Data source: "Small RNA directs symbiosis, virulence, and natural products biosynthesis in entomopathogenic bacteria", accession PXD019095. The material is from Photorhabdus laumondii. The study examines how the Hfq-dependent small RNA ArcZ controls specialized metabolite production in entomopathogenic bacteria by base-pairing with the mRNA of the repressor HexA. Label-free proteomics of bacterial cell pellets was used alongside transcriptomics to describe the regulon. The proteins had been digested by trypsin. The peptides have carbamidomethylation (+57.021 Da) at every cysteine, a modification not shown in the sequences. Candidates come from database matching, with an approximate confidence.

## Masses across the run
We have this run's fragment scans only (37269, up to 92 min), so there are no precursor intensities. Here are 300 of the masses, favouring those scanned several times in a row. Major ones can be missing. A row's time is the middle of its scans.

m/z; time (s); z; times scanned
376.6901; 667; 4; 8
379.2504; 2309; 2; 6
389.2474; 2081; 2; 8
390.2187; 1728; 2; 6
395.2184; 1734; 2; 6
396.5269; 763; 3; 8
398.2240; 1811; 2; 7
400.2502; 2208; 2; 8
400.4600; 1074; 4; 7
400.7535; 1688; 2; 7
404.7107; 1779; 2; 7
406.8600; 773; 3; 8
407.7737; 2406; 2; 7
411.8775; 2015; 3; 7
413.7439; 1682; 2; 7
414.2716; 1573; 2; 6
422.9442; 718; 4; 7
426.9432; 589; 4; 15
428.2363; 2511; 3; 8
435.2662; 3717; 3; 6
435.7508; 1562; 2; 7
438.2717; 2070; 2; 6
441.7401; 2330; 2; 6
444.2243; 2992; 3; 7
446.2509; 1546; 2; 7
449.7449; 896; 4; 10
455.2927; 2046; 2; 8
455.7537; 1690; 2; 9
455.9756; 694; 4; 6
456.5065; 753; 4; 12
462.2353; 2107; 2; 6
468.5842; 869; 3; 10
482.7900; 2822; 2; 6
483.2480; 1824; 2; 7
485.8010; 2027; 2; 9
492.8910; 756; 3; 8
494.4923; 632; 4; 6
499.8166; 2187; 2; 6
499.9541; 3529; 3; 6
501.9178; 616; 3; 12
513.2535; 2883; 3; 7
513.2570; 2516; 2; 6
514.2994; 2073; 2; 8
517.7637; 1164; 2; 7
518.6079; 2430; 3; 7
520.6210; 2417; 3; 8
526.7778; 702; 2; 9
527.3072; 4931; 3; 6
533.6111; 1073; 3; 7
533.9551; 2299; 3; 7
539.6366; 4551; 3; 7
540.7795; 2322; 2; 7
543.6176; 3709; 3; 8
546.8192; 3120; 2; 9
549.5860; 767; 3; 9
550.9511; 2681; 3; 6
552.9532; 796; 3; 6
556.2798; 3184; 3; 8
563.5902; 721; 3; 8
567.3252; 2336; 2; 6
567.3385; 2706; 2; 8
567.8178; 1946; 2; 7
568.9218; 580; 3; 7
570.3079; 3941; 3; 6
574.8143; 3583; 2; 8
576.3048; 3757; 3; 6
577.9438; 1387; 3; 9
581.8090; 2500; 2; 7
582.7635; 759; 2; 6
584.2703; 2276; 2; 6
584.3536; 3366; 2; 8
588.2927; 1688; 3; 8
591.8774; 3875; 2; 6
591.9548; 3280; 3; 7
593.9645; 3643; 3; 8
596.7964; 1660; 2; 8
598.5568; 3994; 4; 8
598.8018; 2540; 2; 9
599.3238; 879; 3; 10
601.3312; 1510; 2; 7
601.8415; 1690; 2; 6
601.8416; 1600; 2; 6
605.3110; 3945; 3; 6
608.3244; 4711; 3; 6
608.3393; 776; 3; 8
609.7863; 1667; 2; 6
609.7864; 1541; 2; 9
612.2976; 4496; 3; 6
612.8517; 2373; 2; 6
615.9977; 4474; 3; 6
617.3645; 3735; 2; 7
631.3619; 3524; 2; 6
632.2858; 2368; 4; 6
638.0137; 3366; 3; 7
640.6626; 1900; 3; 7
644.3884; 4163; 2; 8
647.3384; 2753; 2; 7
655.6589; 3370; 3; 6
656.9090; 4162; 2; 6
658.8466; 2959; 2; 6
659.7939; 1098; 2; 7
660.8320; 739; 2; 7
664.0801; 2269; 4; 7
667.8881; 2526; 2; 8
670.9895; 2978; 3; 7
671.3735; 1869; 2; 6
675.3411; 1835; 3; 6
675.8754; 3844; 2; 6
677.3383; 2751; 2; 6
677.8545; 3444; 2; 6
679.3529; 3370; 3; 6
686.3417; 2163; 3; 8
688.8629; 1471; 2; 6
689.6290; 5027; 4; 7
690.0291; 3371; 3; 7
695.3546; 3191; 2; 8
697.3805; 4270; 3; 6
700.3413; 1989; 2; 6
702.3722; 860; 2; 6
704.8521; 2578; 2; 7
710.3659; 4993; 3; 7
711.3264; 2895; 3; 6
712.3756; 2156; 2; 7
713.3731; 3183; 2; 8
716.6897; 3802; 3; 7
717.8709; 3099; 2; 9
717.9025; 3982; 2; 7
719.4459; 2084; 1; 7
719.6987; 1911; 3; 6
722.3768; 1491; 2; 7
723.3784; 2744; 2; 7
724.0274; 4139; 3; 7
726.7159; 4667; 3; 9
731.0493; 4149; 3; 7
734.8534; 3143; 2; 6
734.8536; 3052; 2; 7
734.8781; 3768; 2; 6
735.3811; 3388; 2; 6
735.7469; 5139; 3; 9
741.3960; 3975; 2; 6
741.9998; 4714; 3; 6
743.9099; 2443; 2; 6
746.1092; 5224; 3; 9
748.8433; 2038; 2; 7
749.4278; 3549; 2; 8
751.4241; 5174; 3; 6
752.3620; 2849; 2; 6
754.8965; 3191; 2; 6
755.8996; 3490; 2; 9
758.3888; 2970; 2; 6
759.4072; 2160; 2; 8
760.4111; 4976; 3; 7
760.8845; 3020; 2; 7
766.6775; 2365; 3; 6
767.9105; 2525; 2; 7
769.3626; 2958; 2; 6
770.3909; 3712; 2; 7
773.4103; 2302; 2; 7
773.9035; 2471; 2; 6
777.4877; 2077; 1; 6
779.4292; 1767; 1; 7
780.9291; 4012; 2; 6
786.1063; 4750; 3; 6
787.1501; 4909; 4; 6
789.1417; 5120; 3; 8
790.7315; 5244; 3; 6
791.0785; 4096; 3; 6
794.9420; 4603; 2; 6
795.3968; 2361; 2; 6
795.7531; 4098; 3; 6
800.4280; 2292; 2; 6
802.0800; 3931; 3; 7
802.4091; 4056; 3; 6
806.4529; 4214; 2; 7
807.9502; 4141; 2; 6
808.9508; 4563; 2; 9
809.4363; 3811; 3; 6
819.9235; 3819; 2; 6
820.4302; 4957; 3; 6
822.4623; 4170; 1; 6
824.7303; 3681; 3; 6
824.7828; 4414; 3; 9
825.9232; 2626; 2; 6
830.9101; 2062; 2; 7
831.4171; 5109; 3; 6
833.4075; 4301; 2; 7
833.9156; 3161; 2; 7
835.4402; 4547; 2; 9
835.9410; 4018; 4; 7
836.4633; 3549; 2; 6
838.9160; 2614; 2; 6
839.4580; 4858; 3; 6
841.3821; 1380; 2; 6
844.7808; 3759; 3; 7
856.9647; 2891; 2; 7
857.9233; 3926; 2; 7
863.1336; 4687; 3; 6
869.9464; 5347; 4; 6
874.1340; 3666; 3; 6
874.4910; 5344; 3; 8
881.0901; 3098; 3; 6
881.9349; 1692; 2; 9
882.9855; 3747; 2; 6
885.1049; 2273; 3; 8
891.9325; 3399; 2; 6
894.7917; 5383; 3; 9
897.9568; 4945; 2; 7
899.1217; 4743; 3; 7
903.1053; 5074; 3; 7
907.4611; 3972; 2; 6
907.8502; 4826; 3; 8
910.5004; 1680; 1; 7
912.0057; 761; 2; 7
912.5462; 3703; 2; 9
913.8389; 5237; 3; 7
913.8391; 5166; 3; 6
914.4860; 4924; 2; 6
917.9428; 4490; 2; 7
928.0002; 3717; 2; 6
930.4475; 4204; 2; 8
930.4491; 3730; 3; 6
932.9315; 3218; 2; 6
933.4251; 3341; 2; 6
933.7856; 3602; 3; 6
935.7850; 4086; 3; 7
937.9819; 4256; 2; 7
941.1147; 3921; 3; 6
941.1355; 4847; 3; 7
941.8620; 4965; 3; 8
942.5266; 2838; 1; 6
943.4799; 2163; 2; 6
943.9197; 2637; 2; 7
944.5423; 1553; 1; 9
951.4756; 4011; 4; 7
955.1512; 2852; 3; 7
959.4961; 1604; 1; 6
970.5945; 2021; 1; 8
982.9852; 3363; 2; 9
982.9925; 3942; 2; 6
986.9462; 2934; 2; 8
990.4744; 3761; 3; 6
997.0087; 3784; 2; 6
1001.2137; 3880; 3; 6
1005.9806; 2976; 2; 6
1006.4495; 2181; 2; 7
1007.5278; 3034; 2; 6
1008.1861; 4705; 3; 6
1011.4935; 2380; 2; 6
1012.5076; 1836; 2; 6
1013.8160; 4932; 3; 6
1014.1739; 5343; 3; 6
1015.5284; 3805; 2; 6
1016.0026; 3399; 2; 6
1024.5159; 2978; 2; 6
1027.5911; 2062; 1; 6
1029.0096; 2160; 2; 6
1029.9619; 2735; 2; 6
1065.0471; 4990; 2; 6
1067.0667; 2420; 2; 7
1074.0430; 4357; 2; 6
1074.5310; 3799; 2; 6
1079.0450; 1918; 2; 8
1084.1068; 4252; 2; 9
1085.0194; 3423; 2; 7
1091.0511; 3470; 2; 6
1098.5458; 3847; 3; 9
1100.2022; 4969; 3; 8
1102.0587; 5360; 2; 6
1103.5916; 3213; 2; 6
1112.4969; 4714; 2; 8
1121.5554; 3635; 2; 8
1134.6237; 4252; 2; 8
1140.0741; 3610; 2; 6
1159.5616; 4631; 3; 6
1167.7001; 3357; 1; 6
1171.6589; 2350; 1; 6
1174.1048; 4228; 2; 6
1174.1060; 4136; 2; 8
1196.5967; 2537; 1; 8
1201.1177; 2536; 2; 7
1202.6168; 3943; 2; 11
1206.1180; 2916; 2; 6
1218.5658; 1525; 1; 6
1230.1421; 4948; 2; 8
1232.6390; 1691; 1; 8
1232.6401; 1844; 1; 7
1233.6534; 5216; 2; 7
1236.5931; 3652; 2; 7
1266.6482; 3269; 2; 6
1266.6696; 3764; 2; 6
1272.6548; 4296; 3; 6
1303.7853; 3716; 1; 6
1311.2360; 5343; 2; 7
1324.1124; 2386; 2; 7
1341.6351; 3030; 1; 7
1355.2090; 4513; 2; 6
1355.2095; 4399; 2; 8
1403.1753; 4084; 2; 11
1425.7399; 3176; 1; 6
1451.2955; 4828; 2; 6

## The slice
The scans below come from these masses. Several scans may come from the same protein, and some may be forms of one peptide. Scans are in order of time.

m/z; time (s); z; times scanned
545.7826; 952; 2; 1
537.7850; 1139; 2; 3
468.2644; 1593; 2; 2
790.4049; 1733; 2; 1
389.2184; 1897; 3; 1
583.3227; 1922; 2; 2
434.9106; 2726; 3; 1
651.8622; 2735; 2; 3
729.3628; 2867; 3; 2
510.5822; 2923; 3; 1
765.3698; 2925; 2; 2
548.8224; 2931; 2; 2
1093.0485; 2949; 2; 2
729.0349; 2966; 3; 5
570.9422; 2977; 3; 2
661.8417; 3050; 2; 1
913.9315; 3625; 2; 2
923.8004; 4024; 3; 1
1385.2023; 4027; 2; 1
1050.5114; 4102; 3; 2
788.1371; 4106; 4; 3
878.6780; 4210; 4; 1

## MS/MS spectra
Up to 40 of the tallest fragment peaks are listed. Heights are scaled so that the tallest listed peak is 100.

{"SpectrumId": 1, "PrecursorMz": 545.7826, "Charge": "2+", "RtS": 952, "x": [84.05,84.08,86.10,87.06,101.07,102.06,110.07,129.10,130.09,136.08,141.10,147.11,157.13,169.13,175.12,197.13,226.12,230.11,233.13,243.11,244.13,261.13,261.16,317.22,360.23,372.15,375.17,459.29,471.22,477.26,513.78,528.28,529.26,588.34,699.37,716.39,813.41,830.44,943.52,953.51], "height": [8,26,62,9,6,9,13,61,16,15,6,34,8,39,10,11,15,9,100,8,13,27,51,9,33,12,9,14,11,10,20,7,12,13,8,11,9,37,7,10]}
Explained peaks:
a2	233.13
imm L/I	86.10
y1-H2O	129.10
y2	261.16
y1	147.11
y3	360.23
b2	261.13
imm K-NH3	84.08
p-CH4SO++	513.78
y1-NH3	130.09
y4	459.29
y5	588.34
y2-NH3	244.13
internal-NQE	372.15
internal-NQEV	471.22
y6	716.39
b2-CH4SO	197.13
imm N	87.06
b3	375.17
imm E	102.06
imm E-H2O	84.05
internal-NQ	243.11
y6-NH3	699.37
y8	943.52
imm Q	101.07
Candidates:
* M(+15.99)LNQEVVNK (confidence 99%)
From: Ferritin (ftnA, A0A6L9JW57)

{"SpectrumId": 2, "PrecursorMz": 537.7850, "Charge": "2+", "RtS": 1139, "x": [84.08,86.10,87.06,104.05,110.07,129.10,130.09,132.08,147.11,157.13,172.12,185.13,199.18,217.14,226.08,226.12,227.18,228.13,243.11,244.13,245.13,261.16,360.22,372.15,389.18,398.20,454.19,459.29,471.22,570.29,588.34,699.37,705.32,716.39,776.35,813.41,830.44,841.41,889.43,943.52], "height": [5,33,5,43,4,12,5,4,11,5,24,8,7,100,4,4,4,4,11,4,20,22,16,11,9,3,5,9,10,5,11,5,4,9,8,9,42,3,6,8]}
Compared with scan 1, the neutral mass is about 16.00 Da lighter. Shared peaks include that scan's y1, y2, y3, y4, y5, y6 and y8. Moved by the same mass: scan 1's b2 to 245.13.
Explained peaks:
a2	217.14
imm M	104.05
y7	830.44
imm L/I	86.10
y2	261.16
b2	245.13
y3	360.22
y1-H2O	129.10
y1	147.11
y5	588.34
internal-NQ	243.11
internal-NQE	372.15
internal-NQEV	471.22
y4	459.29
y7-NH3	813.41
y6	716.39
y8	943.52
imm K-NH3	84.08
imm N	87.06
y6-NH3	699.37
y1-NH3	130.09
internal-LN	228.13
y2-NH3	244.13
Candidates:
* MLNQEVVNK (confidence 99%)
From: Ferritin (ftnA, A0A6L9JW57)

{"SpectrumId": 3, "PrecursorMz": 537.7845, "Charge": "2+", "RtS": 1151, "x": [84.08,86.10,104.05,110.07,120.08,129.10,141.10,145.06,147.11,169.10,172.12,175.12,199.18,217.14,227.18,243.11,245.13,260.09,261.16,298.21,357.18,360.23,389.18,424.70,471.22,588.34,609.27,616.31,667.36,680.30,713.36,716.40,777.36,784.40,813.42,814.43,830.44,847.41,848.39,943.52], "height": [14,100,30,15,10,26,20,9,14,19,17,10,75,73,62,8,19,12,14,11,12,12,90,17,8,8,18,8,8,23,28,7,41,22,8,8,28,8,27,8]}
Same precursor as scan 2 and at about the same time. Shared peaks include that scan's b2, y1, y2, y3, y5, y6, y7 and y8.
Explained peaks:
imm L/I	86.10
a2	217.14
imm M	104.05
y7	830.44
y1-H2O	129.10
b2	245.13
y2	261.16
y1	147.11
imm K-NH3	84.08
internal-QEV	357.18
y3	360.23
internal-NQEV	471.22
y7-NH3 isotope	814.43
y8	943.52
y7-NH3	813.42
y5	588.34
y6	716.40
Candidates:
* MLNQEVVNK (confidence 99%)
From: Ferritin (ftnA, A0A6L9JW57)

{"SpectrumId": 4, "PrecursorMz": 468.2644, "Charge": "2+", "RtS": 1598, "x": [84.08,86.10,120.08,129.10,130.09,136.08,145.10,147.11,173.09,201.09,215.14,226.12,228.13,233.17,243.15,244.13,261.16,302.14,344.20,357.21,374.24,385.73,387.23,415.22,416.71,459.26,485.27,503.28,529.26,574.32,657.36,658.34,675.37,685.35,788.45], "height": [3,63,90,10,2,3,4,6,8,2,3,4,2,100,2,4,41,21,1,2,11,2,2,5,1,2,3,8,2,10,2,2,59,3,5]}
Explained peaks:
a2	233.17
imm F	120.08
imm L/I	86.10
b6	675.37
b2	261.16
internal-TAE	302.14
y3	374.24
y1-H2O	129.10
y5	574.32
internal-TA	173.09
y4	503.28
y1	147.11
y7	788.45
internal-ITAE	415.22
y2-NH3	244.13
internal-TA-CO	145.10
y4-H2O	485.27
internal-IT	215.14
imm K-NH3	84.08
b6-H2O	657.36
y2-H2O	243.15
y7-H2O++	385.73
internal-IN	228.13
y6-NH3	658.34
p-H2O++	459.26
y1-NH3	130.09
y3-NH3	357.21
internal-AE	201.09
b3-H2O	344.20
Candidates:
* FITAEINK (confidence 99%)
From: Ferritin (ftnA, A0A6L9JW57)

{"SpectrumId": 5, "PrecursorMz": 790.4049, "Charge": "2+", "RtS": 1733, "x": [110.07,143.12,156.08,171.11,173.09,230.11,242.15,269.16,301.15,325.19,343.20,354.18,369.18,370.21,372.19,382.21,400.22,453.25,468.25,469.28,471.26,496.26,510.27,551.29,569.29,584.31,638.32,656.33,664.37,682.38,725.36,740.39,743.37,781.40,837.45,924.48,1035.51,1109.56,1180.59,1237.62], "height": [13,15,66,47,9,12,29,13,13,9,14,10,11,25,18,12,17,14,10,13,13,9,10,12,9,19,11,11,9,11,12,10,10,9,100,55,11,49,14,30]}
Explained peaks:
y8	837.45
y1	156.08
y9	924.48
y11	1109.56
b2	171.11
y13	1237.62
b3	242.15
y3	370.21
y5	584.31
b5	400.22
a2	143.12
b6-H2O	453.25
y12	1180.59
b4	343.20
internal-AATG	301.15
y2	269.16
y4	469.28
imm H	110.07
b6	471.26
b5-H2O	382.21
internal-ATG	230.11
b9-H2O	725.36
b8	656.33
y10-NH3	1035.51
internal-PGVD	369.18
b8-H2O	638.32
y7	740.39
b9	743.37
b7-H2O	510.27
internal-AT	173.09
b4-H2O	325.19
internal-PGVDVT	569.29
p-H2O++	781.40
Candidates:
* VAATGAGQSPGVDVTIH (confidence 99%)
From: Glutamate--tRNA ligase (gltX, Q7N6Y2)

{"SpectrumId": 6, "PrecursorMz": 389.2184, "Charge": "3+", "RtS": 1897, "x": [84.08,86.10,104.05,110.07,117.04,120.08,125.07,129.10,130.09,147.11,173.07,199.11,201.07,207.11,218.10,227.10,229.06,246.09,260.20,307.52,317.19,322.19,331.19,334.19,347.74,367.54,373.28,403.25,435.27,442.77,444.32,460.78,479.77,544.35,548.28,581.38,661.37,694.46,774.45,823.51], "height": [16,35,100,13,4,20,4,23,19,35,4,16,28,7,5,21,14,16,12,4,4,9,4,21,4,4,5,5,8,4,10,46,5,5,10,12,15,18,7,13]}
Explained peaks:
imm M	104.05
y8++	460.78
y1	147.11
imm L/I	86.10
y1-H2O	129.10
internal-PE	227.10
y1-NH3	130.09
y6	694.46
internal-PE-CO	199.11
b2	246.09
imm K-NH3	84.08
internal-PELHAL	661.37
b2-NH3	229.06
y7	823.51
imm H	110.07
y2	260.20
y5	581.38
y4	444.32
internal-PELHA	548.28
internal-LHA	322.19
internal-LHAL	435.27
y3	373.28
y7-H2O++	403.25
a2	218.10
y6++	347.74
y8+++	307.52
Candidates:
* MNPELHALIK (confidence 99%)
From: DUF1778 domain-containing protein (GPY51_05535, A0A6L9JPL8)

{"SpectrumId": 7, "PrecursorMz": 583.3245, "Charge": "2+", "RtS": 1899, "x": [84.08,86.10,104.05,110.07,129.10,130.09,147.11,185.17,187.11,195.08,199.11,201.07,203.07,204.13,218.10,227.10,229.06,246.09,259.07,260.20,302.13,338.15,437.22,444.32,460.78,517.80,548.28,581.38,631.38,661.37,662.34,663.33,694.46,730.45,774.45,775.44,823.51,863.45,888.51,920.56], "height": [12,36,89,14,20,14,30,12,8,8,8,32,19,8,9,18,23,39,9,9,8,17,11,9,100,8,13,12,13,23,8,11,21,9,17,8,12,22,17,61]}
Same neutral mass as scan 6, in a different charge state and at about the same time. Shared peaks include scan 6's b2, y1, y2, y4, y5, y6, y7 and y8++.
Explained peaks:
y8++	460.78
imm M	104.05
y8	920.56
b2	246.09
imm L/I	86.10
y1	147.11
internal-PELHAL	661.37
b2-NH3	229.06
y6	694.46
y1-H2O	129.10
internal-PE	227.10
imm H	110.07
y1-NH3	130.09
internal-PELHA	548.28
y5	581.38
imm K-NH3	84.08
y7	823.51
y2	260.20
a2	218.10
y4	444.32
internal-PE-CO	199.11
y9++	517.80
Candidates:
* MNPELHALIK (confidence 99%)
From: DUF1778 domain-containing protein (GPY51_05535, A0A6L9JPL8)

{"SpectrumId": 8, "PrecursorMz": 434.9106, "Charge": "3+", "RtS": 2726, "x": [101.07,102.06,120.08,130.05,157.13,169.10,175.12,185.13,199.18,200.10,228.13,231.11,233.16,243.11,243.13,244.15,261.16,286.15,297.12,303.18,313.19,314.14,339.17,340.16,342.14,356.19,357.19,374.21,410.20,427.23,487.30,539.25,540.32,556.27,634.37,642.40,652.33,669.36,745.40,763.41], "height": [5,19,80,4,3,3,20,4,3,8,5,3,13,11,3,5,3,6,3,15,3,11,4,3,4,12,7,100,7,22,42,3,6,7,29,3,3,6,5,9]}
Explained peaks:
y3	374.21
imm F	120.08
y4	487.30
y5	634.37
b4	427.23
y1	175.12
imm E	102.06
y2	303.18
internal-FI-CO	233.16
b3	356.19
internal-NQ	243.11
internal-NQA	314.14
y6	763.41
internal-QA	200.10
y3-NH3	357.19
b4-NH3	410.20
y2-NH3	286.15
b6	669.36
b5	540.32
y4++	244.15
y6-H2O	745.40
imm Q	101.07
b2	228.13
internal-AL	185.13
b6-NH3	652.33
internal-LE	243.13
internal-FI	261.16
internal-AL-CO	157.13
internal-QAL	313.19
Candidates:
* INQALEFIAQR (confidence 99%)
From: Glutamate--tRNA ligase (gltX, Q7N6Y2)

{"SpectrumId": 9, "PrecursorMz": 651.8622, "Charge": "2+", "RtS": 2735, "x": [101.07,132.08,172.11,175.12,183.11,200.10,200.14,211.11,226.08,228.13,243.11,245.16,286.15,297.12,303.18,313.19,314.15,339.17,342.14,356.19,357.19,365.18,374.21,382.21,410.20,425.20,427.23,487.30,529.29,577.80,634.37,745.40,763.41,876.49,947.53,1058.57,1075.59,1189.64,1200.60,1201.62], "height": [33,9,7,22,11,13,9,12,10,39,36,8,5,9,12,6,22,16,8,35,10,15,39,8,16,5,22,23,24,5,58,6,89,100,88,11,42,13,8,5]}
Same neutral mass as scan 8, in a different charge state and at about the same time. The peaks in common include scan 8's b3, b4, y1, y2, y3, y4, y5 and y6.
Explained peaks:
y7	876.49
y6	763.41
y8	947.53
y5	634.37
y9	1075.59
y3	374.21
b2	228.13
internal-NQ	243.11
b3	356.19
imm Q	101.07
y9-H2O++	529.29
y4	487.30
y1	175.12
b4	427.23
internal-NQA	314.15
b3-NH3	339.17
b4-NH3	410.20
internal-QA	200.10
y10	1189.64
b2-NH3	211.11
y2	303.18
y9-NH3	1058.57
y3-NH3	357.19
a2	200.14
y6++	382.21
internal-QA-CO	172.11
internal-QAL	313.19
y6-H2O	745.40
y2-NH3	286.15
Candidates:
* INQALEFIAQR (confidence 99%)
From: Glutamate--tRNA ligase (gltX, Q7N6Y2)

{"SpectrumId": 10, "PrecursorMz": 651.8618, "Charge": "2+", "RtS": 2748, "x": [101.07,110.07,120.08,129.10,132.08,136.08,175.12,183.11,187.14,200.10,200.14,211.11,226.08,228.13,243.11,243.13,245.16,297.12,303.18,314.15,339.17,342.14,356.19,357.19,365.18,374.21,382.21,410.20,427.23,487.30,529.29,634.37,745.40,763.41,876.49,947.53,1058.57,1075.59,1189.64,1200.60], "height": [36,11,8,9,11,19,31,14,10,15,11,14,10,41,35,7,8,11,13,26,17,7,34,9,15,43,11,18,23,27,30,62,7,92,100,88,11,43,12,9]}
Same precursor as scan 9 and at about the same time. Recurring here: scan 9's y4, y5, y6, y6++, y7, y8, y9 and y10.
Explained peaks:
y7	876.49
y6	763.41
y8	947.53
y5	634.37
y9	1075.59
y3	374.21
b2	228.13
imm Q	101.07
internal-NQ	243.11
b3	356.19
y1	175.12
y9-H2O++	529.29
y4	487.30
internal-NQA	314.15
b4	427.23
b4-NH3	410.20
b3-NH3	339.17
internal-QA	200.10
b2-NH3	211.11
y2	303.18
y10	1189.64
y9-NH3	1058.57
a2	200.14
y6++	382.21
y3-NH3	357.19
imm F	120.08
y6-H2O	745.40
internal-LE	243.13
Candidates:
* INQALEFIAQR (confidence 99%)
From: Glutamate--tRNA ligase (gltX, Q7N6Y2)

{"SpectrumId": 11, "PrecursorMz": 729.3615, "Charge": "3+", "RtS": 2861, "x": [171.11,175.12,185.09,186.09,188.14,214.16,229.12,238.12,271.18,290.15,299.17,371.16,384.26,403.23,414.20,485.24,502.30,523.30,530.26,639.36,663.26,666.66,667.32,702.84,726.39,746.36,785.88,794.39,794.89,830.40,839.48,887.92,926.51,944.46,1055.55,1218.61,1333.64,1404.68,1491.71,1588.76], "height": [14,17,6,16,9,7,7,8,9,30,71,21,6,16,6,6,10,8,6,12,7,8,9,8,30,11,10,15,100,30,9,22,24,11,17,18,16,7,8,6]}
Explained peaks:
y14++	794.89
b3	299.17
y2	290.15
y15++	830.40
y6	726.39
y8	926.51
y16++	887.92
internal-DAPS	371.16
y10	1218.61
y9	1055.55
y1	175.12
internal-GQ	186.09
y3	403.23
y11	1333.64
b2	171.11
y5	639.36
y13++	746.36
y17++	944.46
y4	502.30
y14-H2O++	785.88
y7	839.48
a3	271.18
y11++	667.32
y12++	702.84
y13	1491.71
internal-ID	229.12
internal-PSADYE	663.26
y12	1404.68
internal-GQID	414.20
y14	1588.76
internal-PS	185.09
Candidates:
* LGQIDAPSADYESISHVLN(+0.98)R (confidence 99%)
From: Ferritin (ftnA, A0A6L9JW57)

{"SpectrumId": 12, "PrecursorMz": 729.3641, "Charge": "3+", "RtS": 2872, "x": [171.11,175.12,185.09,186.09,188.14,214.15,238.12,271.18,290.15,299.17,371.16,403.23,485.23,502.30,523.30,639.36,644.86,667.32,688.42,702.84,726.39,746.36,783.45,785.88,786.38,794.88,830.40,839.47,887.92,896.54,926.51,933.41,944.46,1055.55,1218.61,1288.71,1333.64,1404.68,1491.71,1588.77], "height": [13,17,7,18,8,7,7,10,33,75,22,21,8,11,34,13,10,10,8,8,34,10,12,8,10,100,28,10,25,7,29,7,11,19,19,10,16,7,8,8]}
Same precursor as scan 11 and at about the same time. Recurring here: that scan's y12++, y13, y13++, y14, y14++, y15++, y16++ and y17++.
Explained peaks:
y14++	794.88
b3	299.17
y6	726.39
y2	290.15
y8	926.51
y15++	830.40
y16++	887.92
internal-DAPS	371.16
y3	403.23
y9	1055.55
y10	1218.61
internal-GQ	186.09
y1	175.12
y11	1333.64
y5	639.36
b2	171.11
y4	502.30
y17++	944.46
y7	839.47
y14-NH3++	786.38
a3	271.18
y13++	746.36
y11++	667.32
y14-H2O++	785.88
y12++	702.84
y14	1588.77
y13	1491.71
y12	1404.68
internal-PS	185.09
Candidates:
* LGQIDAPSADYESISHVLN(+0.98)R (confidence 99%)
From: Ferritin (ftnA, A0A6L9JW57)

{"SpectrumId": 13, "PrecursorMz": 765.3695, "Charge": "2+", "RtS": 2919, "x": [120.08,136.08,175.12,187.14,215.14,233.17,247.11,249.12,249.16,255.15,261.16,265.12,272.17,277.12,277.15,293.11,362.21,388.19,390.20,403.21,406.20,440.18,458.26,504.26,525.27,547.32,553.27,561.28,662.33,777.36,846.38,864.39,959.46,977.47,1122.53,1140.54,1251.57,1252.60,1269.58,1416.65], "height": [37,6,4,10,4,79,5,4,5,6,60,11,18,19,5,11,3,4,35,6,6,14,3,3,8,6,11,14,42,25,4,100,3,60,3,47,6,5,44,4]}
Explained peaks:
y8	864.39
a2	233.17
b2	261.16
y9	977.47
y10	1140.54
y11	1269.58
y6	662.33
imm F	120.08
b3	390.20
y7	777.36
internal-FE	277.12
y2	272.17
y5	561.28
internal-FEY	440.18
internal-EY	293.11
internal-EY-CO	265.12
b4	553.27
a4	525.27
y3	403.21
y2-NH3	255.15
y11-H2O	1251.57
internal-EYL	406.20
imm Y	136.08
internal-YL-CO	249.16
internal-YL	277.15
internal-FE-CO	249.12
y8-H2O	846.38
internal-EYL-H2O	388.19
y12	1416.65
y1	175.12
y9-H2O	959.46
y4	504.26
a3	362.21
y10-H2O	1122.53
Candidates:
* LFEYLSDTGTMPR (confidence 99%)
From: Ferritin (ftnA, A0A6L9JW57)

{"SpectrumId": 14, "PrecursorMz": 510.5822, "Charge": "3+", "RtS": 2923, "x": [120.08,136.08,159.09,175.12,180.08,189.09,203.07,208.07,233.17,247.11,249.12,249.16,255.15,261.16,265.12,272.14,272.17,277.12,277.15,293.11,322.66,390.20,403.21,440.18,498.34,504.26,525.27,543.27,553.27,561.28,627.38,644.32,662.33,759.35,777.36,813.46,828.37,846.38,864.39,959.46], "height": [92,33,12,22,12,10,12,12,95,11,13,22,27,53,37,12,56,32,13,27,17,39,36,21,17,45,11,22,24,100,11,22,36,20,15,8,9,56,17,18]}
The same neutral mass as scan 13, at another charge and at about the same time. Shared peaks include scan 13's y1, y2, y3, y4, y5, y6, y7 and y8.
Explained peaks:
y5	561.28
a2	233.17
imm F	120.08
y8-H2O	846.38
y2	272.17
b2	261.16
y4	504.26
b3	390.20
internal-EY-CO	265.12
y6	662.33
y3	403.21
imm Y	136.08
internal-FE	277.12
y2-NH3	255.15
internal-EY	293.11
b4	553.27
y5-H2O	543.27
y6-H2O	644.32
y1	175.12
internal-YL-CO	249.16
internal-FEY	440.18
y7-H2O	759.35
y9-H2O	959.46
y6-H2O++	322.66
y8	864.39
y7	777.36
internal-FE-CO	249.12
internal-YL	277.15
internal-SD	203.07
y5-H2O++	272.14
a4	525.27
Candidates:
* LFEYLSDTGTMPR (confidence 99%)
From: Ferritin (ftnA, A0A6L9JW57)

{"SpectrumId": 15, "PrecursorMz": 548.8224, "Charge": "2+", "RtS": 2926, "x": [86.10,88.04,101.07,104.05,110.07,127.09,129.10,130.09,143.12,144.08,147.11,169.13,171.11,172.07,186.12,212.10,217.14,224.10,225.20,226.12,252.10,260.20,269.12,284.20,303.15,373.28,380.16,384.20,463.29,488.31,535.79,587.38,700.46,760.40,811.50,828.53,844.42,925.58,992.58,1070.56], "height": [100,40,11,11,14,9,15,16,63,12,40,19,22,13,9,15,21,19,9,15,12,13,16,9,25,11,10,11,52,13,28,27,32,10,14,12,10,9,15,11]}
Explained peaks:
imm L/I	86.10
y8++	463.29
y1	147.11
imm D	88.04
y6	700.46
y5	587.38
b3	269.12
y1-NH3	130.09
internal-PQ	226.12
y1-H2O	129.10
y7-NH3	811.50
y2	260.20
y4	488.31
b2	172.07
b3-NH3	252.10
y7	828.53
a2	144.08
imm Q	101.07
y3	373.28
b4-NH3	380.16
Candidates:
* NGPQLVDLIK (confidence 99%)
From: Glutamate--tRNA ligase (gltX, Q7N6Y2)

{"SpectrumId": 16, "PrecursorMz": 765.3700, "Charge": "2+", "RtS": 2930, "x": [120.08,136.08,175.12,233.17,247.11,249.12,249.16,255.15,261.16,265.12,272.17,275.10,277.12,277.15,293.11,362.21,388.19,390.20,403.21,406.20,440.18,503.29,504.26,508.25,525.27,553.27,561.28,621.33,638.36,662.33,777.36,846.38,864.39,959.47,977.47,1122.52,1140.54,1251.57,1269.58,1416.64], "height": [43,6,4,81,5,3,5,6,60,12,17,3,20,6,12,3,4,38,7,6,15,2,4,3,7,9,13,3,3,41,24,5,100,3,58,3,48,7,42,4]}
The same neutral mass as scan 14, in a different charge state and at about the same time. Shared peaks include scan 14's y1, y2, y3, y4, y5, y6, y7 and y8.
Explained peaks:
y8	864.39
a2	233.17
b2	261.16
y9	977.47
y10	1140.54
imm F	120.08
y11	1269.58
y6	662.33
b3	390.20
y7	777.36
internal-FE	277.12
y2	272.17
internal-FEY	440.18
y5	561.28
internal-EY	293.11
internal-EY-CO	265.12
b4	553.27
y11-H2O	1251.57
a4	525.27
y3	403.21
internal-EYL	406.20
imm Y	136.08
internal-YL	277.15
y2-NH3	255.15
y8-H2O	846.38
internal-YL-CO	249.16
y12	1416.64
internal-EYL-H2O	388.19
y4	504.26
y1	175.12
internal-FE-CO	249.12
y9-H2O	959.47
internal-EY-H2O	275.10
a3	362.21
y10-H2O	1122.52
Candidates:
* LFEYLSDTGTMPR (confidence 99%)
From: Ferritin (ftnA, A0A6L9JW57)

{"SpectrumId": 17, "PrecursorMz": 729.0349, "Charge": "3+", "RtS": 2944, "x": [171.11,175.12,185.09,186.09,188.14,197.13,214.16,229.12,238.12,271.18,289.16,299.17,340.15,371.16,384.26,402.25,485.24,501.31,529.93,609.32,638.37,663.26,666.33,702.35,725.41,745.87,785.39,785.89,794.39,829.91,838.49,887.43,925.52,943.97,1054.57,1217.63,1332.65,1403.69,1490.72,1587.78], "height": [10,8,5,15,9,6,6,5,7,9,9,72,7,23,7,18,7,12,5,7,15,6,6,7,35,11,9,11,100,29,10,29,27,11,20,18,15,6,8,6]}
Relative to scan 11, the neutral mass is about 0.98 Da lighter. Shared peaks include scan 11's b2, b3 and y1. Shifted by that mass: scan 11's y2 to 289.16, y3 to 402.25, y4 to 501.31, y5 to 638.37, y6 to 725.41.
Explained peaks:
y14++	794.39
b3	299.17
y6	725.41
y15++	829.91
y16++	887.43
y8	925.52
internal-DAPS	371.16
y9	1054.57
y10	1217.63
y3	402.25
internal-GQ	186.09
y11	1332.65
y5	638.37
y4	501.31
y13++	745.87
y14-NH3++	785.89
y17++	943.97
b2	171.11
y7	838.49
a3	271.18
y2	289.16
y14-H2O++	785.39
y1	175.12
y13	1490.72
y12++	702.35
y10++	609.32
y12	1403.69
y14	1587.78
internal-PSADYE	663.26
internal-PS	185.09
internal-ID	229.12
Candidates:
* LGQIDAPSADYESISHVLNR (confidence 99%)
From: Ferritin (ftnA, A0A6L9JW57)

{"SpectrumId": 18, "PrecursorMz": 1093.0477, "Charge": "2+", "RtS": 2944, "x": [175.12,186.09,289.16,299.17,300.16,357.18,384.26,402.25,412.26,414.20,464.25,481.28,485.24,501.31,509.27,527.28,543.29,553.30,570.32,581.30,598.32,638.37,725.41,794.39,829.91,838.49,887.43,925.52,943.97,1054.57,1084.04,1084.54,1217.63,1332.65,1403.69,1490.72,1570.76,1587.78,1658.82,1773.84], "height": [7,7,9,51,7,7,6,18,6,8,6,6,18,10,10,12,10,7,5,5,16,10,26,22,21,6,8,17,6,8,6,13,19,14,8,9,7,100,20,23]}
Same neutral mass as scan 17, in a different charge state and at about the same time. Shared peaks include that scan's y11, y12, y13, y14, y14++, y15++, y16++ and y17++.
Explained peaks:
y14	1587.78
b3	299.17
y6	725.41
y16	1773.84
y14++	794.39
y15++	829.91
y15	1658.82
y10	1217.63
y3	402.25
y8	925.52
b6	598.32
y11	1332.65
p-NH3++	1084.54
b5	527.28
y4	501.31
y5	638.37
b5-H2O	509.27
y13	1490.72
y2	289.16
y9	1054.57
y16++	887.43
internal-GQID	414.20
y12	1403.69
internal-GQ	186.09
y1	175.12
internal-QID	357.18
y14-NH3	1570.76
internal-IDA	300.16
y17++	943.97
a4	384.26
p-H2O++	1084.04
b4	412.26
y7	838.49
a6	570.32
b6-NH3	581.30
Candidates:
* LGQIDAPSADYESISHVLNR (confidence 99%)
From: Ferritin (ftnA, A0A6L9JW57)

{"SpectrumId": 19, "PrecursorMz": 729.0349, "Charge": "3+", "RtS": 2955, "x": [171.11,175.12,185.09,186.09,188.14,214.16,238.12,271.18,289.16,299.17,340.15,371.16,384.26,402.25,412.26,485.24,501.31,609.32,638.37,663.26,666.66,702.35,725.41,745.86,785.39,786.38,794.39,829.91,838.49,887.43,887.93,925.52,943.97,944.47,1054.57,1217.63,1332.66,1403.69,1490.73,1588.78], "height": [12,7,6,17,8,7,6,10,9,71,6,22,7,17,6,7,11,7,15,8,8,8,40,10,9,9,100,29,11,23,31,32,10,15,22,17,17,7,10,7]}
Same precursor as scan 17 and at about the same time. The peaks in common include that scan's y12, y12++, y13, y13++, y14++, y15++, y16++ and y17++.
Explained peaks:
y14++	794.39
b3	299.17
y6	725.41
y8	925.52
y16++ isotope	887.93
y15++	829.91
y16++	887.43
y9	1054.57
internal-DAPS	371.16
y3	402.25
internal-GQ	186.09
y10	1217.63
y11	1332.66
y17++ isotope	944.47
y5	638.37
b2	171.11
y4	501.31
y7	838.49
y17++	943.97
y13	1490.73
a3	271.18
y13++	745.86
y2	289.16
y14-H2O++	785.39
y12++	702.35
internal-PSADYE	663.26
y12	1403.69
y1	175.12
y10++	609.32
a4	384.26
internal-PS	185.09
b4	412.26
Candidates:
* LGQIDAPSADYESISHVLNR (confidence 99%)
From: Ferritin (ftnA, A0A6L9JW57)

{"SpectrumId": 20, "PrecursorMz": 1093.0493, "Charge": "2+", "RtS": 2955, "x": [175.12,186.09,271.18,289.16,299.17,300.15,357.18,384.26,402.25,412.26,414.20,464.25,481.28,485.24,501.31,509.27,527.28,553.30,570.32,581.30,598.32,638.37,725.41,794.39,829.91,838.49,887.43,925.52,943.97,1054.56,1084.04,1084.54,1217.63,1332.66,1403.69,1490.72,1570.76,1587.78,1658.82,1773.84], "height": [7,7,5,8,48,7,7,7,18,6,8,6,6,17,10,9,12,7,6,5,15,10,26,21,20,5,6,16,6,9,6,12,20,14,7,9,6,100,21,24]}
The same neutral mass as scan 17, in a different charge state and at about the same time. Recurring here: scan 17's y11, y12, y13, y14, y14++, y15++, y16++ and y17++.
Explained peaks:
y14	1587.78
b3	299.17
y6	725.41
y16	1773.84
y15	1658.82
y14++	794.39
y10	1217.63
y15++	829.91
y3	402.25
y8	925.52
b6	598.32
y11	1332.66
p-NH3++	1084.54
b5	527.28
y4	501.31
y5	638.37
b5-H2O	509.27
y13	1490.72
y9	1054.56
internal-GQID	414.20
y2	289.16
y12	1403.69
internal-GQ	186.09
y1	175.12
internal-IDA	300.15
internal-QID	357.18
a4	384.26
y17++	943.97
y16++	887.43
y14-NH3	1570.76
b4	412.26
p-H2O++	1084.04
a6	570.32
y7	838.49
b6-NH3	581.30
a3	271.18
Candidates:
* LGQIDAPSADYESISHVLNR (confidence 99%)
From: Ferritin (ftnA, A0A6L9JW57)

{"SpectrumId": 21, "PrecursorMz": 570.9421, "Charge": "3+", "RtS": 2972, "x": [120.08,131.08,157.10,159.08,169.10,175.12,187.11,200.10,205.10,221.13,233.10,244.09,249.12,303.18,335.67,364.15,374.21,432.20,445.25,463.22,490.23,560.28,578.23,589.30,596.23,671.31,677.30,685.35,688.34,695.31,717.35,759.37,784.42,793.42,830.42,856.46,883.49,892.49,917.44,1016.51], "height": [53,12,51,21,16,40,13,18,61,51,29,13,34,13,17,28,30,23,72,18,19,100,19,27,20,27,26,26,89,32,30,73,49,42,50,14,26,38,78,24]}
Explained peaks:
y5	560.28
y6	688.34
y9	917.44
y7	759.37
y4	445.25
a2	205.10
imm F	120.08
y1	175.12
b6	695.31
y3	374.21
b2	233.10
internal-TDF	364.15
y6-NH3	671.31
b6-H2O	677.30
y10	1016.51
internal-SA	159.08
b5	596.23
b5-H2O	578.23
internal-TDFV	463.22
internal-AQ	200.10
y6-H2O++	335.67
internal-VS-H2O	169.10
internal-VS	187.11
y2	303.18
internal-QD	244.09
internal-SA-CO	131.08
Candidates:
* TMTDFVVSAAQDAAQR (confidence 99%)
From: DUF1778 domain-containing protein (GPY51_05535, A0A6L9JPL8)
Likely also present: KGDEIAAVVLQVDAER (3+, m/z 571.65): y4 490.23, y5 589.30, b7 685.35, y6 717.35, b8 784.42, b9 883.49

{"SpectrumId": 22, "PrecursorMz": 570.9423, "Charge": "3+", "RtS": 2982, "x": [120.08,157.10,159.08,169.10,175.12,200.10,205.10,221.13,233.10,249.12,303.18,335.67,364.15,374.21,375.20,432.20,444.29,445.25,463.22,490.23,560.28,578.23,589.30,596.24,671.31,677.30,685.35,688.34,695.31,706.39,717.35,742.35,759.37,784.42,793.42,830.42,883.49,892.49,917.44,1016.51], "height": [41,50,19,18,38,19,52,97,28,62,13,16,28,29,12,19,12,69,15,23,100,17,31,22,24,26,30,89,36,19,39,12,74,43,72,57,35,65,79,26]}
The same precursor as scan 21 and at about the same time. Shared peaks include that scan's y2, y3, y4, y5, y6, y7, y9 and y10.
Explained peaks:
y5	560.28
y6	688.34
y9	917.44
y7	759.37
y4	445.25
a2	205.10
imm F	120.08
y1	175.12
b6	695.31
y3	374.21
b2	233.10
internal-TDF	364.15
b6-H2O	677.30
y10	1016.51
y6-NH3	671.31
b5	596.24
internal-SA	159.08
internal-AQ	200.10
b5-H2O	578.23
y6-H2O++	335.67
internal-TDFV	463.22
y2	303.18
y7-NH3	742.35
Candidates:
* TMTDFVVSAAQDAAQR (confidence 99%)
From: DUF1778 domain-containing protein (GPY51_05535, A0A6L9JPL8)
Likely also present: KGDEIAAVVLQVDAER (3+, m/z 571.65): y3 375.20, y4 490.23, y5 589.30, b7 685.35, y6 717.35, b8 784.42, b9 883.49

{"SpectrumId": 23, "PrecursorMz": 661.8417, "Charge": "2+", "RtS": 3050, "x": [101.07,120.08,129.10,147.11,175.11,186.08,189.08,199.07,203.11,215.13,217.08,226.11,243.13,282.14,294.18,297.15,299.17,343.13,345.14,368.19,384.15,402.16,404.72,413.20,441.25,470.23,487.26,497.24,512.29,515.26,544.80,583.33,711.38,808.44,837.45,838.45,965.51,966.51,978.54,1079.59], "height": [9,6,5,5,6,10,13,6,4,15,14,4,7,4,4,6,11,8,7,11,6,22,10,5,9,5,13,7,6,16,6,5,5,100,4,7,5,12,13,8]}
Explained peaks:
y8	808.44
b4	402.16
internal-PGAAAF	515.26
y10	978.54
internal-PGAAA	368.19
internal-QGL	299.17
y8++	404.72
imm Q	101.07
y3	441.25
b3	345.14
b5-H2O	497.24
b4-H2O	384.15
internal-PGAA	297.15
y4	512.29
y7	711.38
y5	583.33
y1-H2O	129.10
y2	294.18
internal-PGA	226.11
Candidates:
* SEQGLPGAAAFFK (confidence 99%)
From: Ferritin (ftnA, A0A6L9JW57)

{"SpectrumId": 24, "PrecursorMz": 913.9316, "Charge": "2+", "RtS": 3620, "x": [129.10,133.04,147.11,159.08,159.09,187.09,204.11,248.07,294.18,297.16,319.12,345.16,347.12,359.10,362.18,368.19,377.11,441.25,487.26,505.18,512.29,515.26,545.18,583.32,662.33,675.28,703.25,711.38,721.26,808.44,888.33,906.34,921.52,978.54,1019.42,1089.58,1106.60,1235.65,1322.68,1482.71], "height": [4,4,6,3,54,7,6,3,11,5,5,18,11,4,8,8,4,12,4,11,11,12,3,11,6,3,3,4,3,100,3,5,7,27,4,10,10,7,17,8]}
Compared with scan 23, this peptide measures about 504.18 Da heavier. Recurring here: that scan's y2, y3, y4, y5, y7, y8 and y10. Shifted by that mass: that scan's b4 to 906.34 (b8 here).
Explained peaks:
y8	808.44
imm W	159.09
y10	978.54
b3	345.16
y13	1322.68
y3	441.25
internal-PGAAAF	515.26
y4	512.29
internal-WC	347.12
y2	294.18
b4	505.18
y5	583.32
y11-NH3	1089.58
y11	1106.60
internal-PGAAA	368.19
y14	1482.71
y9	921.52
y12	1235.65
y1	147.11
internal-WC-CO	319.12
b8	906.34
internal-PGAA	297.16
y1-H2O	129.10
y7	711.38
internal-CSE	377.11
imm C(cam)	133.04
internal-CSE-H2O	359.10
b9	1019.42
b6-H2O	703.25
b2	159.08
b8-H2O	888.33
b6	721.26
internal-CS	248.07
Candidates:
* SAWCSEQGLPGAAAFFK (confidence 99%)
From: Ferritin (ftnA, A0A6L9JW57)

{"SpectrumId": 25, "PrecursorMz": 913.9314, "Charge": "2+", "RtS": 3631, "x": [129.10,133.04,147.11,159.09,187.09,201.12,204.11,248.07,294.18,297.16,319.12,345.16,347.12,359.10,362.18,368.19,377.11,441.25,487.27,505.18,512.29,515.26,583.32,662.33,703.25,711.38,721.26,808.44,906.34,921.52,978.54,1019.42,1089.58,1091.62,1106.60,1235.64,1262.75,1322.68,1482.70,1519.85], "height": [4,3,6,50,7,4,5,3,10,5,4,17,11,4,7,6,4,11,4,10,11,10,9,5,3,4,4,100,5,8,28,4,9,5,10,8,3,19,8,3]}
The same precursor as scan 24 and at about the same time. Recurring here: scan 24's y7, y8, y9, y10, y11, y12, y13 and y14.
Explained peaks:
y8	808.44
imm W	159.09
y10	978.54
y13	1322.68
b3	345.16
y3	441.25
internal-WC	347.12
y4	512.29
internal-PGAAAF	515.26
internal-AWCS	505.18
y2	294.18
y11	1106.60
y11-NH3	1089.58
y5	583.32
y12	1235.64
y9	921.52
y14	1482.70
internal-PGAAA	368.19
y1	147.11
b8	906.34
internal-PGAA	297.16
y1-H2O	129.10
b9	1019.42
y7	711.38
internal-CSE-H2O	359.10
internal-WC-CO	319.12
internal-CSE	377.11
b6	721.26
b6-H2O	703.25
internal-CS	248.07
imm C(cam)	133.04
Candidates:
* SAWCSEQGLPGAAAFFK (confidence 99%)
From: Ferritin (ftnA, A0A6L9JW57)

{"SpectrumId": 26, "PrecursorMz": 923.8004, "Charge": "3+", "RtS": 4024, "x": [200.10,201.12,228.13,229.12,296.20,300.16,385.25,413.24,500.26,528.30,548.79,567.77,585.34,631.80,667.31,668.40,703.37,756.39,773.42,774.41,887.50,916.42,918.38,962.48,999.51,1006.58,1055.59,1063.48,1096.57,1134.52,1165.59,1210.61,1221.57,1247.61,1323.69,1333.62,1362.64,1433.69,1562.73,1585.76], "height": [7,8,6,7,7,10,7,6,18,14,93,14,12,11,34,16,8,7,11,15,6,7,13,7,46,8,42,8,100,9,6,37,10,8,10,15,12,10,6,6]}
Explained peaks:
y10	1096.57
y10++	548.79
y9	999.51
y11	1210.61
b12	1333.62
y5	585.34
y7	773.42
y12	1323.69
internal-LAD	300.16
b10	1134.52
b9	1063.48
b2	201.12
b4	385.25
b3-H2O	296.20
internal-AQ	200.10
b8	916.42
b7	756.39
internal-LN	228.13
Candidates:
* LSLADQQCFAQALLNPPESTPALER (confidence 99%)
From: DUF1778 domain-containing protein (GPY51_05535, A0A6L9JPL8)

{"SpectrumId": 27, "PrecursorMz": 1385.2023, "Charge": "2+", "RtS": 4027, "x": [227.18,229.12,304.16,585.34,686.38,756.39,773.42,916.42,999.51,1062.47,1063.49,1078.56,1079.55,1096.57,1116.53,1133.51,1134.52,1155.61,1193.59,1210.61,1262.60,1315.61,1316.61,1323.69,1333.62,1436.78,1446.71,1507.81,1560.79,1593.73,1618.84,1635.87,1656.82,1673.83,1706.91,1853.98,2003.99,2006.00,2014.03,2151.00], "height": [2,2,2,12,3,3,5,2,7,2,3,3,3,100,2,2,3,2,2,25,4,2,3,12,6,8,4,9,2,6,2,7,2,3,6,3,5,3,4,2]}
The same neutral mass as scan 26, at another charge and at about the same time. Recurring here: scan 26's b10, b12, y5, y7, y9, y10, y11 and y12.
Explained peaks:
y10	1096.57
y11	1210.61
y12	1323.69
y5	585.34
y14	1507.81
y13	1436.78
y9	999.51
y15	1635.87
b12	1333.62
y16	1706.91
y7	773.42
y18	2014.03
b13	1446.71
b10	1134.52
y10-NH3	1079.55
b15	1673.83
y10-H2O	1078.56
y17	1853.98
y6	686.38
b9	1063.49
b7	756.39
b12-NH3	1316.61
b10-H2O	1116.53
y15-NH3	1618.84
b12-H2O	1315.61
internal-LL	227.18
y2	304.16
b15-NH3	1656.82
b8	916.42
y11-NH3	1193.59
Candidates:
* LSLADQQCFAQALLNPPESTPALER (confidence 99%)
From: DUF1778 domain-containing protein (GPY51_05535, A0A6L9JPL8)

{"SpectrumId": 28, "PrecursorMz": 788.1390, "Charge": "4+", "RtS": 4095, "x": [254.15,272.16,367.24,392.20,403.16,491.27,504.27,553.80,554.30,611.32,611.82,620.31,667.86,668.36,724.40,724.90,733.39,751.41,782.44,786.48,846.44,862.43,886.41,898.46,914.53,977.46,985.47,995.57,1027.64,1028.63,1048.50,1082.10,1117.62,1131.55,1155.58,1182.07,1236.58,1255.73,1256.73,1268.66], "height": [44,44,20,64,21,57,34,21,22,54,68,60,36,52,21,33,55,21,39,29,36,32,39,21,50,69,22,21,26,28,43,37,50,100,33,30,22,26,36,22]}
Explained peaks:
y21++	1131.55
y9	977.46
y4	392.20
y6	620.31
y5	491.27
y7	733.39
b3-H2O	254.15
b3	272.16
y10	1048.50
y8	862.43
y22++	1182.07
y12	1236.58
internal-TDW	403.16
b4-H2O	367.24
Candidates:
* LASITDWTPENVHHAIQSTADELEVGMGK (confidence 90%)
From: Glutamate--tRNA ligase (gltX, Q7N6Y2)

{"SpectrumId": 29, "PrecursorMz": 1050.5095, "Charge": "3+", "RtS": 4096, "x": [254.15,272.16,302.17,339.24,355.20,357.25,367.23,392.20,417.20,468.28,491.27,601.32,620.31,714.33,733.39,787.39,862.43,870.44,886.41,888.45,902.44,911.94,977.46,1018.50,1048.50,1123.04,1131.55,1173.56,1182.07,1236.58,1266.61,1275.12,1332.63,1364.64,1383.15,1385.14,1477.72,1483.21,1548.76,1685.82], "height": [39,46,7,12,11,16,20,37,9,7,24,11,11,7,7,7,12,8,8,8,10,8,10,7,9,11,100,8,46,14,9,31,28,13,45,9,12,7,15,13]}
The same neutral mass as scan 28, in a different charge state and at about the same time. Shared peaks include scan 28's y6, y7, y8, y9, y10, y12, y21++ and y22++.
Explained peaks:
y21++	1131.55
y22++	1182.07
b3	272.16
y25++	1383.15
b3-H2O	254.15
y4	392.20
y23++	1275.12
y24++	1332.63
y5	491.27
b4-H2O	367.23
y15	1548.76
y12	1236.58
y13	1364.64
y16	1685.82
y8	862.43
y14	1477.72
y6	620.31
b6	601.32
y21-NH3++	1123.04
y9	977.46
y10	1048.50
y23-NH3++	1266.61
internal-SITD	417.20
y22-NH3++	1173.56
b8-H2O	870.44
b8	888.45
y17++	911.94
internal-PENVHH	714.33
b7	787.39
y7	733.39
internal-SIT	302.17
y19++	1018.50
b5-H2O	468.28
y27++	1483.21
Candidates:
* LASITDWTPENVHHAIQSTADELEVGMGK (confidence 99%)
From: Glutamate--tRNA ligase (gltX, Q7N6Y2)

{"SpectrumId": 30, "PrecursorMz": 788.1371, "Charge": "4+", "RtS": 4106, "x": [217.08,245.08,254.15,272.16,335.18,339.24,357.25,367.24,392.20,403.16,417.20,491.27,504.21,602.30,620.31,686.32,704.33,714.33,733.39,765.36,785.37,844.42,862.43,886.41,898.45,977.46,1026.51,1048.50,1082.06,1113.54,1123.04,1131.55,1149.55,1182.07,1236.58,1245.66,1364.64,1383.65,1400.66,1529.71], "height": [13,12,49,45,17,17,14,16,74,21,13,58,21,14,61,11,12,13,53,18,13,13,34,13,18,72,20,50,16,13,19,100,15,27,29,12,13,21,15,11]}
Same precursor as scan 28 and at about the same time. Recurring here: that scan's y6, y7, y8, y9, y10, y12, y21++ and y22++.
Explained peaks:
y21++	1131.55
y4	392.20
y9	977.46
y6	620.31
y5	491.27
y7	733.39
y10	1048.50
b3-H2O	254.15
b3	272.16
y8	862.43
y12	1236.58
y22++	1182.07
internal-TDWT	504.21
internal-TDW	403.16
y3	335.18
b4-H2O	367.24
y11	1149.55
y6-H2O	602.30
y8-H2O	844.42
y13	1364.64
internal-SITD	417.20
internal-TD	217.08
internal-PENVHH	714.33
internal-DE	245.08
Candidates:
* LASITDWTPENVHHAIQSTADELEVGMGK (confidence 99%)
From: Glutamate--tRNA ligase (gltX, Q7N6Y2)

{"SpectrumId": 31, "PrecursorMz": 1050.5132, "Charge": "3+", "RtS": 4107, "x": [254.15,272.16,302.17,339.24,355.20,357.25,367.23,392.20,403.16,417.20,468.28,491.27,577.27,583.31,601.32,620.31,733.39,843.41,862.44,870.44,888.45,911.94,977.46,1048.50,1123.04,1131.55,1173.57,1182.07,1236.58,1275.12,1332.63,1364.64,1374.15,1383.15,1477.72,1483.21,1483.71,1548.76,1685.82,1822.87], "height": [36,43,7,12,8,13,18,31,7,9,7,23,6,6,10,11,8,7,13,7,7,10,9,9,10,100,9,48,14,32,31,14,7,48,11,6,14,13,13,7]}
The same neutral mass as scan 30, at another charge and at about the same time. The peaks in common include scan 30's y7, y8, y9, y10, y12, y13, y21++ and y22++.
Explained peaks:
y21++	1131.55
y22++	1182.07
y25++	1383.15
b3	272.16
b3-H2O	254.15
y23++	1275.12
y24++	1332.63
y4	392.20
y5	491.27
b4-H2O	367.23
y12	1236.58
y13	1364.64
y27++ isotope	1483.71
y16	1685.82
y8	862.44
y15	1548.76
y6	620.31
y14	1477.72
b6	601.32
y21-NH3++	1123.04
y17++	911.94
y22-NH3++	1173.57
y9	977.46
internal-SITD	417.20
y10	1048.50
y7	733.39
b8	888.45
b8-H2O	870.44
internal-TDW	403.16
y17	1822.87
y16++	843.41
y25-H2O++	1374.15
internal-SIT	302.17
b5-H2O	468.28
y27++	1483.21
b6-H2O	583.31
internal-PENVH	577.27
Candidates:
* LASITDWTPENVHHAIQSTADELEVGMGK (confidence 99%)
From: Glutamate--tRNA ligase (gltX, Q7N6Y2)

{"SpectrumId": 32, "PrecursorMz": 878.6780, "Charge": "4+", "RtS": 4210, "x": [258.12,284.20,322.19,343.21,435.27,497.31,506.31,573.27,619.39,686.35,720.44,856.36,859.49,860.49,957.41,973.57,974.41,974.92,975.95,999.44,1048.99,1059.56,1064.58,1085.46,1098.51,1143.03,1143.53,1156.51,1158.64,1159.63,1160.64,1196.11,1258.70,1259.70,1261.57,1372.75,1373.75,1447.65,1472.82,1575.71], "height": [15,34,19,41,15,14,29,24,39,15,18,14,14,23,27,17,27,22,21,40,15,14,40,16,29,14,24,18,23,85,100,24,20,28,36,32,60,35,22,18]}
Explained peaks:
y8	999.44
b10	1064.58
b6	619.39
y10	1261.57
y11	1447.65
b5	506.31
y9	1098.51
y18++ isotope	1143.53
b3	322.19
y12	1575.71
b7	720.44
y16++	1048.99
b4	435.27
y18++	1143.03
Candidates:
* LAHLAITTQDYSTFNFLQWYVAEQHEEEK (confidence 90%)
From: Ferritin (ftnA, A0A6L9JW57)
Likely also present: IAVVNVGEIFQQLPAR (2+, m/z 877.50): b3 284.20, y3 343.21, b5 497.31, y7 859.49, y10 1158.64

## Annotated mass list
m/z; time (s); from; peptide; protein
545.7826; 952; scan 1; M(+15.99)LNQEVVNK; ftnA
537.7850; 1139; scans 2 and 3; MLNQEVVNK; ftnA
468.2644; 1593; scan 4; FITAEINK; ftnA
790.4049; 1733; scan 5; VAATGAGQSPGVDVTIH; gltX
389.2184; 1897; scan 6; MNPELHALIK; DUF1778 domain-containing protein (A0A6L9JPL8)
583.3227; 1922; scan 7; MNPELHALIK; DUF1778 domain-containing protein (A0A6L9JPL8)
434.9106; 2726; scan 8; INQALEFIAQR; gltX
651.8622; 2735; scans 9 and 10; INQALEFIAQR; gltX
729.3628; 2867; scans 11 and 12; LGQIDAPSADYESISHVLN(+0.98)R; ftnA
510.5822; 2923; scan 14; LFEYLSDTGTMPR; ftnA
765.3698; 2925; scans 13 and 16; LFEYLSDTGTMPR; ftnA
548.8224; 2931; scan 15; NGPQLVDLIK; gltX
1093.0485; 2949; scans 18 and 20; LGQIDAPSADYESISHVLNR; ftnA
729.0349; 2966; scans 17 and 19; LGQIDAPSADYESISHVLNR; ftnA
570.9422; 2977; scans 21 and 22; TMTDFVVSAAQDAAQR; DUF1778 domain-containing protein (A0A6L9JPL8)
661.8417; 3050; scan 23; SEQGLPGAAAFFK; ftnA
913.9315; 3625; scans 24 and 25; SAWCSEQGLPGAAAFFK; ftnA
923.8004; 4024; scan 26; LSLADQQCFAQALLNPPESTPALER; DUF1778 domain-containing protein (A0A6L9JPL8)
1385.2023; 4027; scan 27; LSLADQQCFAQALLNPPESTPALER; DUF1778 domain-containing protein (A0A6L9JPL8)
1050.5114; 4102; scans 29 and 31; LASITDWTPENVHHAIQSTADELEVGMGK; gltX
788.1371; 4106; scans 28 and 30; LASITDWTPENVHHAIQSTADELEVGMGK; gltX
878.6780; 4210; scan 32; LAHLAITTQDYSTFNFLQWYVAEQHEEEK; ftnA

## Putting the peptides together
- Scans 1, 2, 3, 4, 11, 12, 13, 14, 16, 17, 18, 19, 20, 23, 24, 25 and 32: 7 peptides of Ferritin (ftnA, A0A6L9JW57). These scans cover residues 1-9, 28-44, 57-89 and 96-132 of its 167 residues.
- Scans 5, 8, 9, 10, 15, 28, 29, 30 and 31: 4 peptides of Glutamate--tRNA ligase (gltX, Q7N6Y2). These scans cover residues 337-346, 396-424, 431-447 and 458-468 of its 472 residues.
- Scans 6, 7, 21, 22, 26 and 27: 3 peptides of DUF1778 domain-containing protein (GPY51_05535, A0A6L9JPL8). These scans cover residues 12-21, 30-45 and 55-79 of its 91 residues.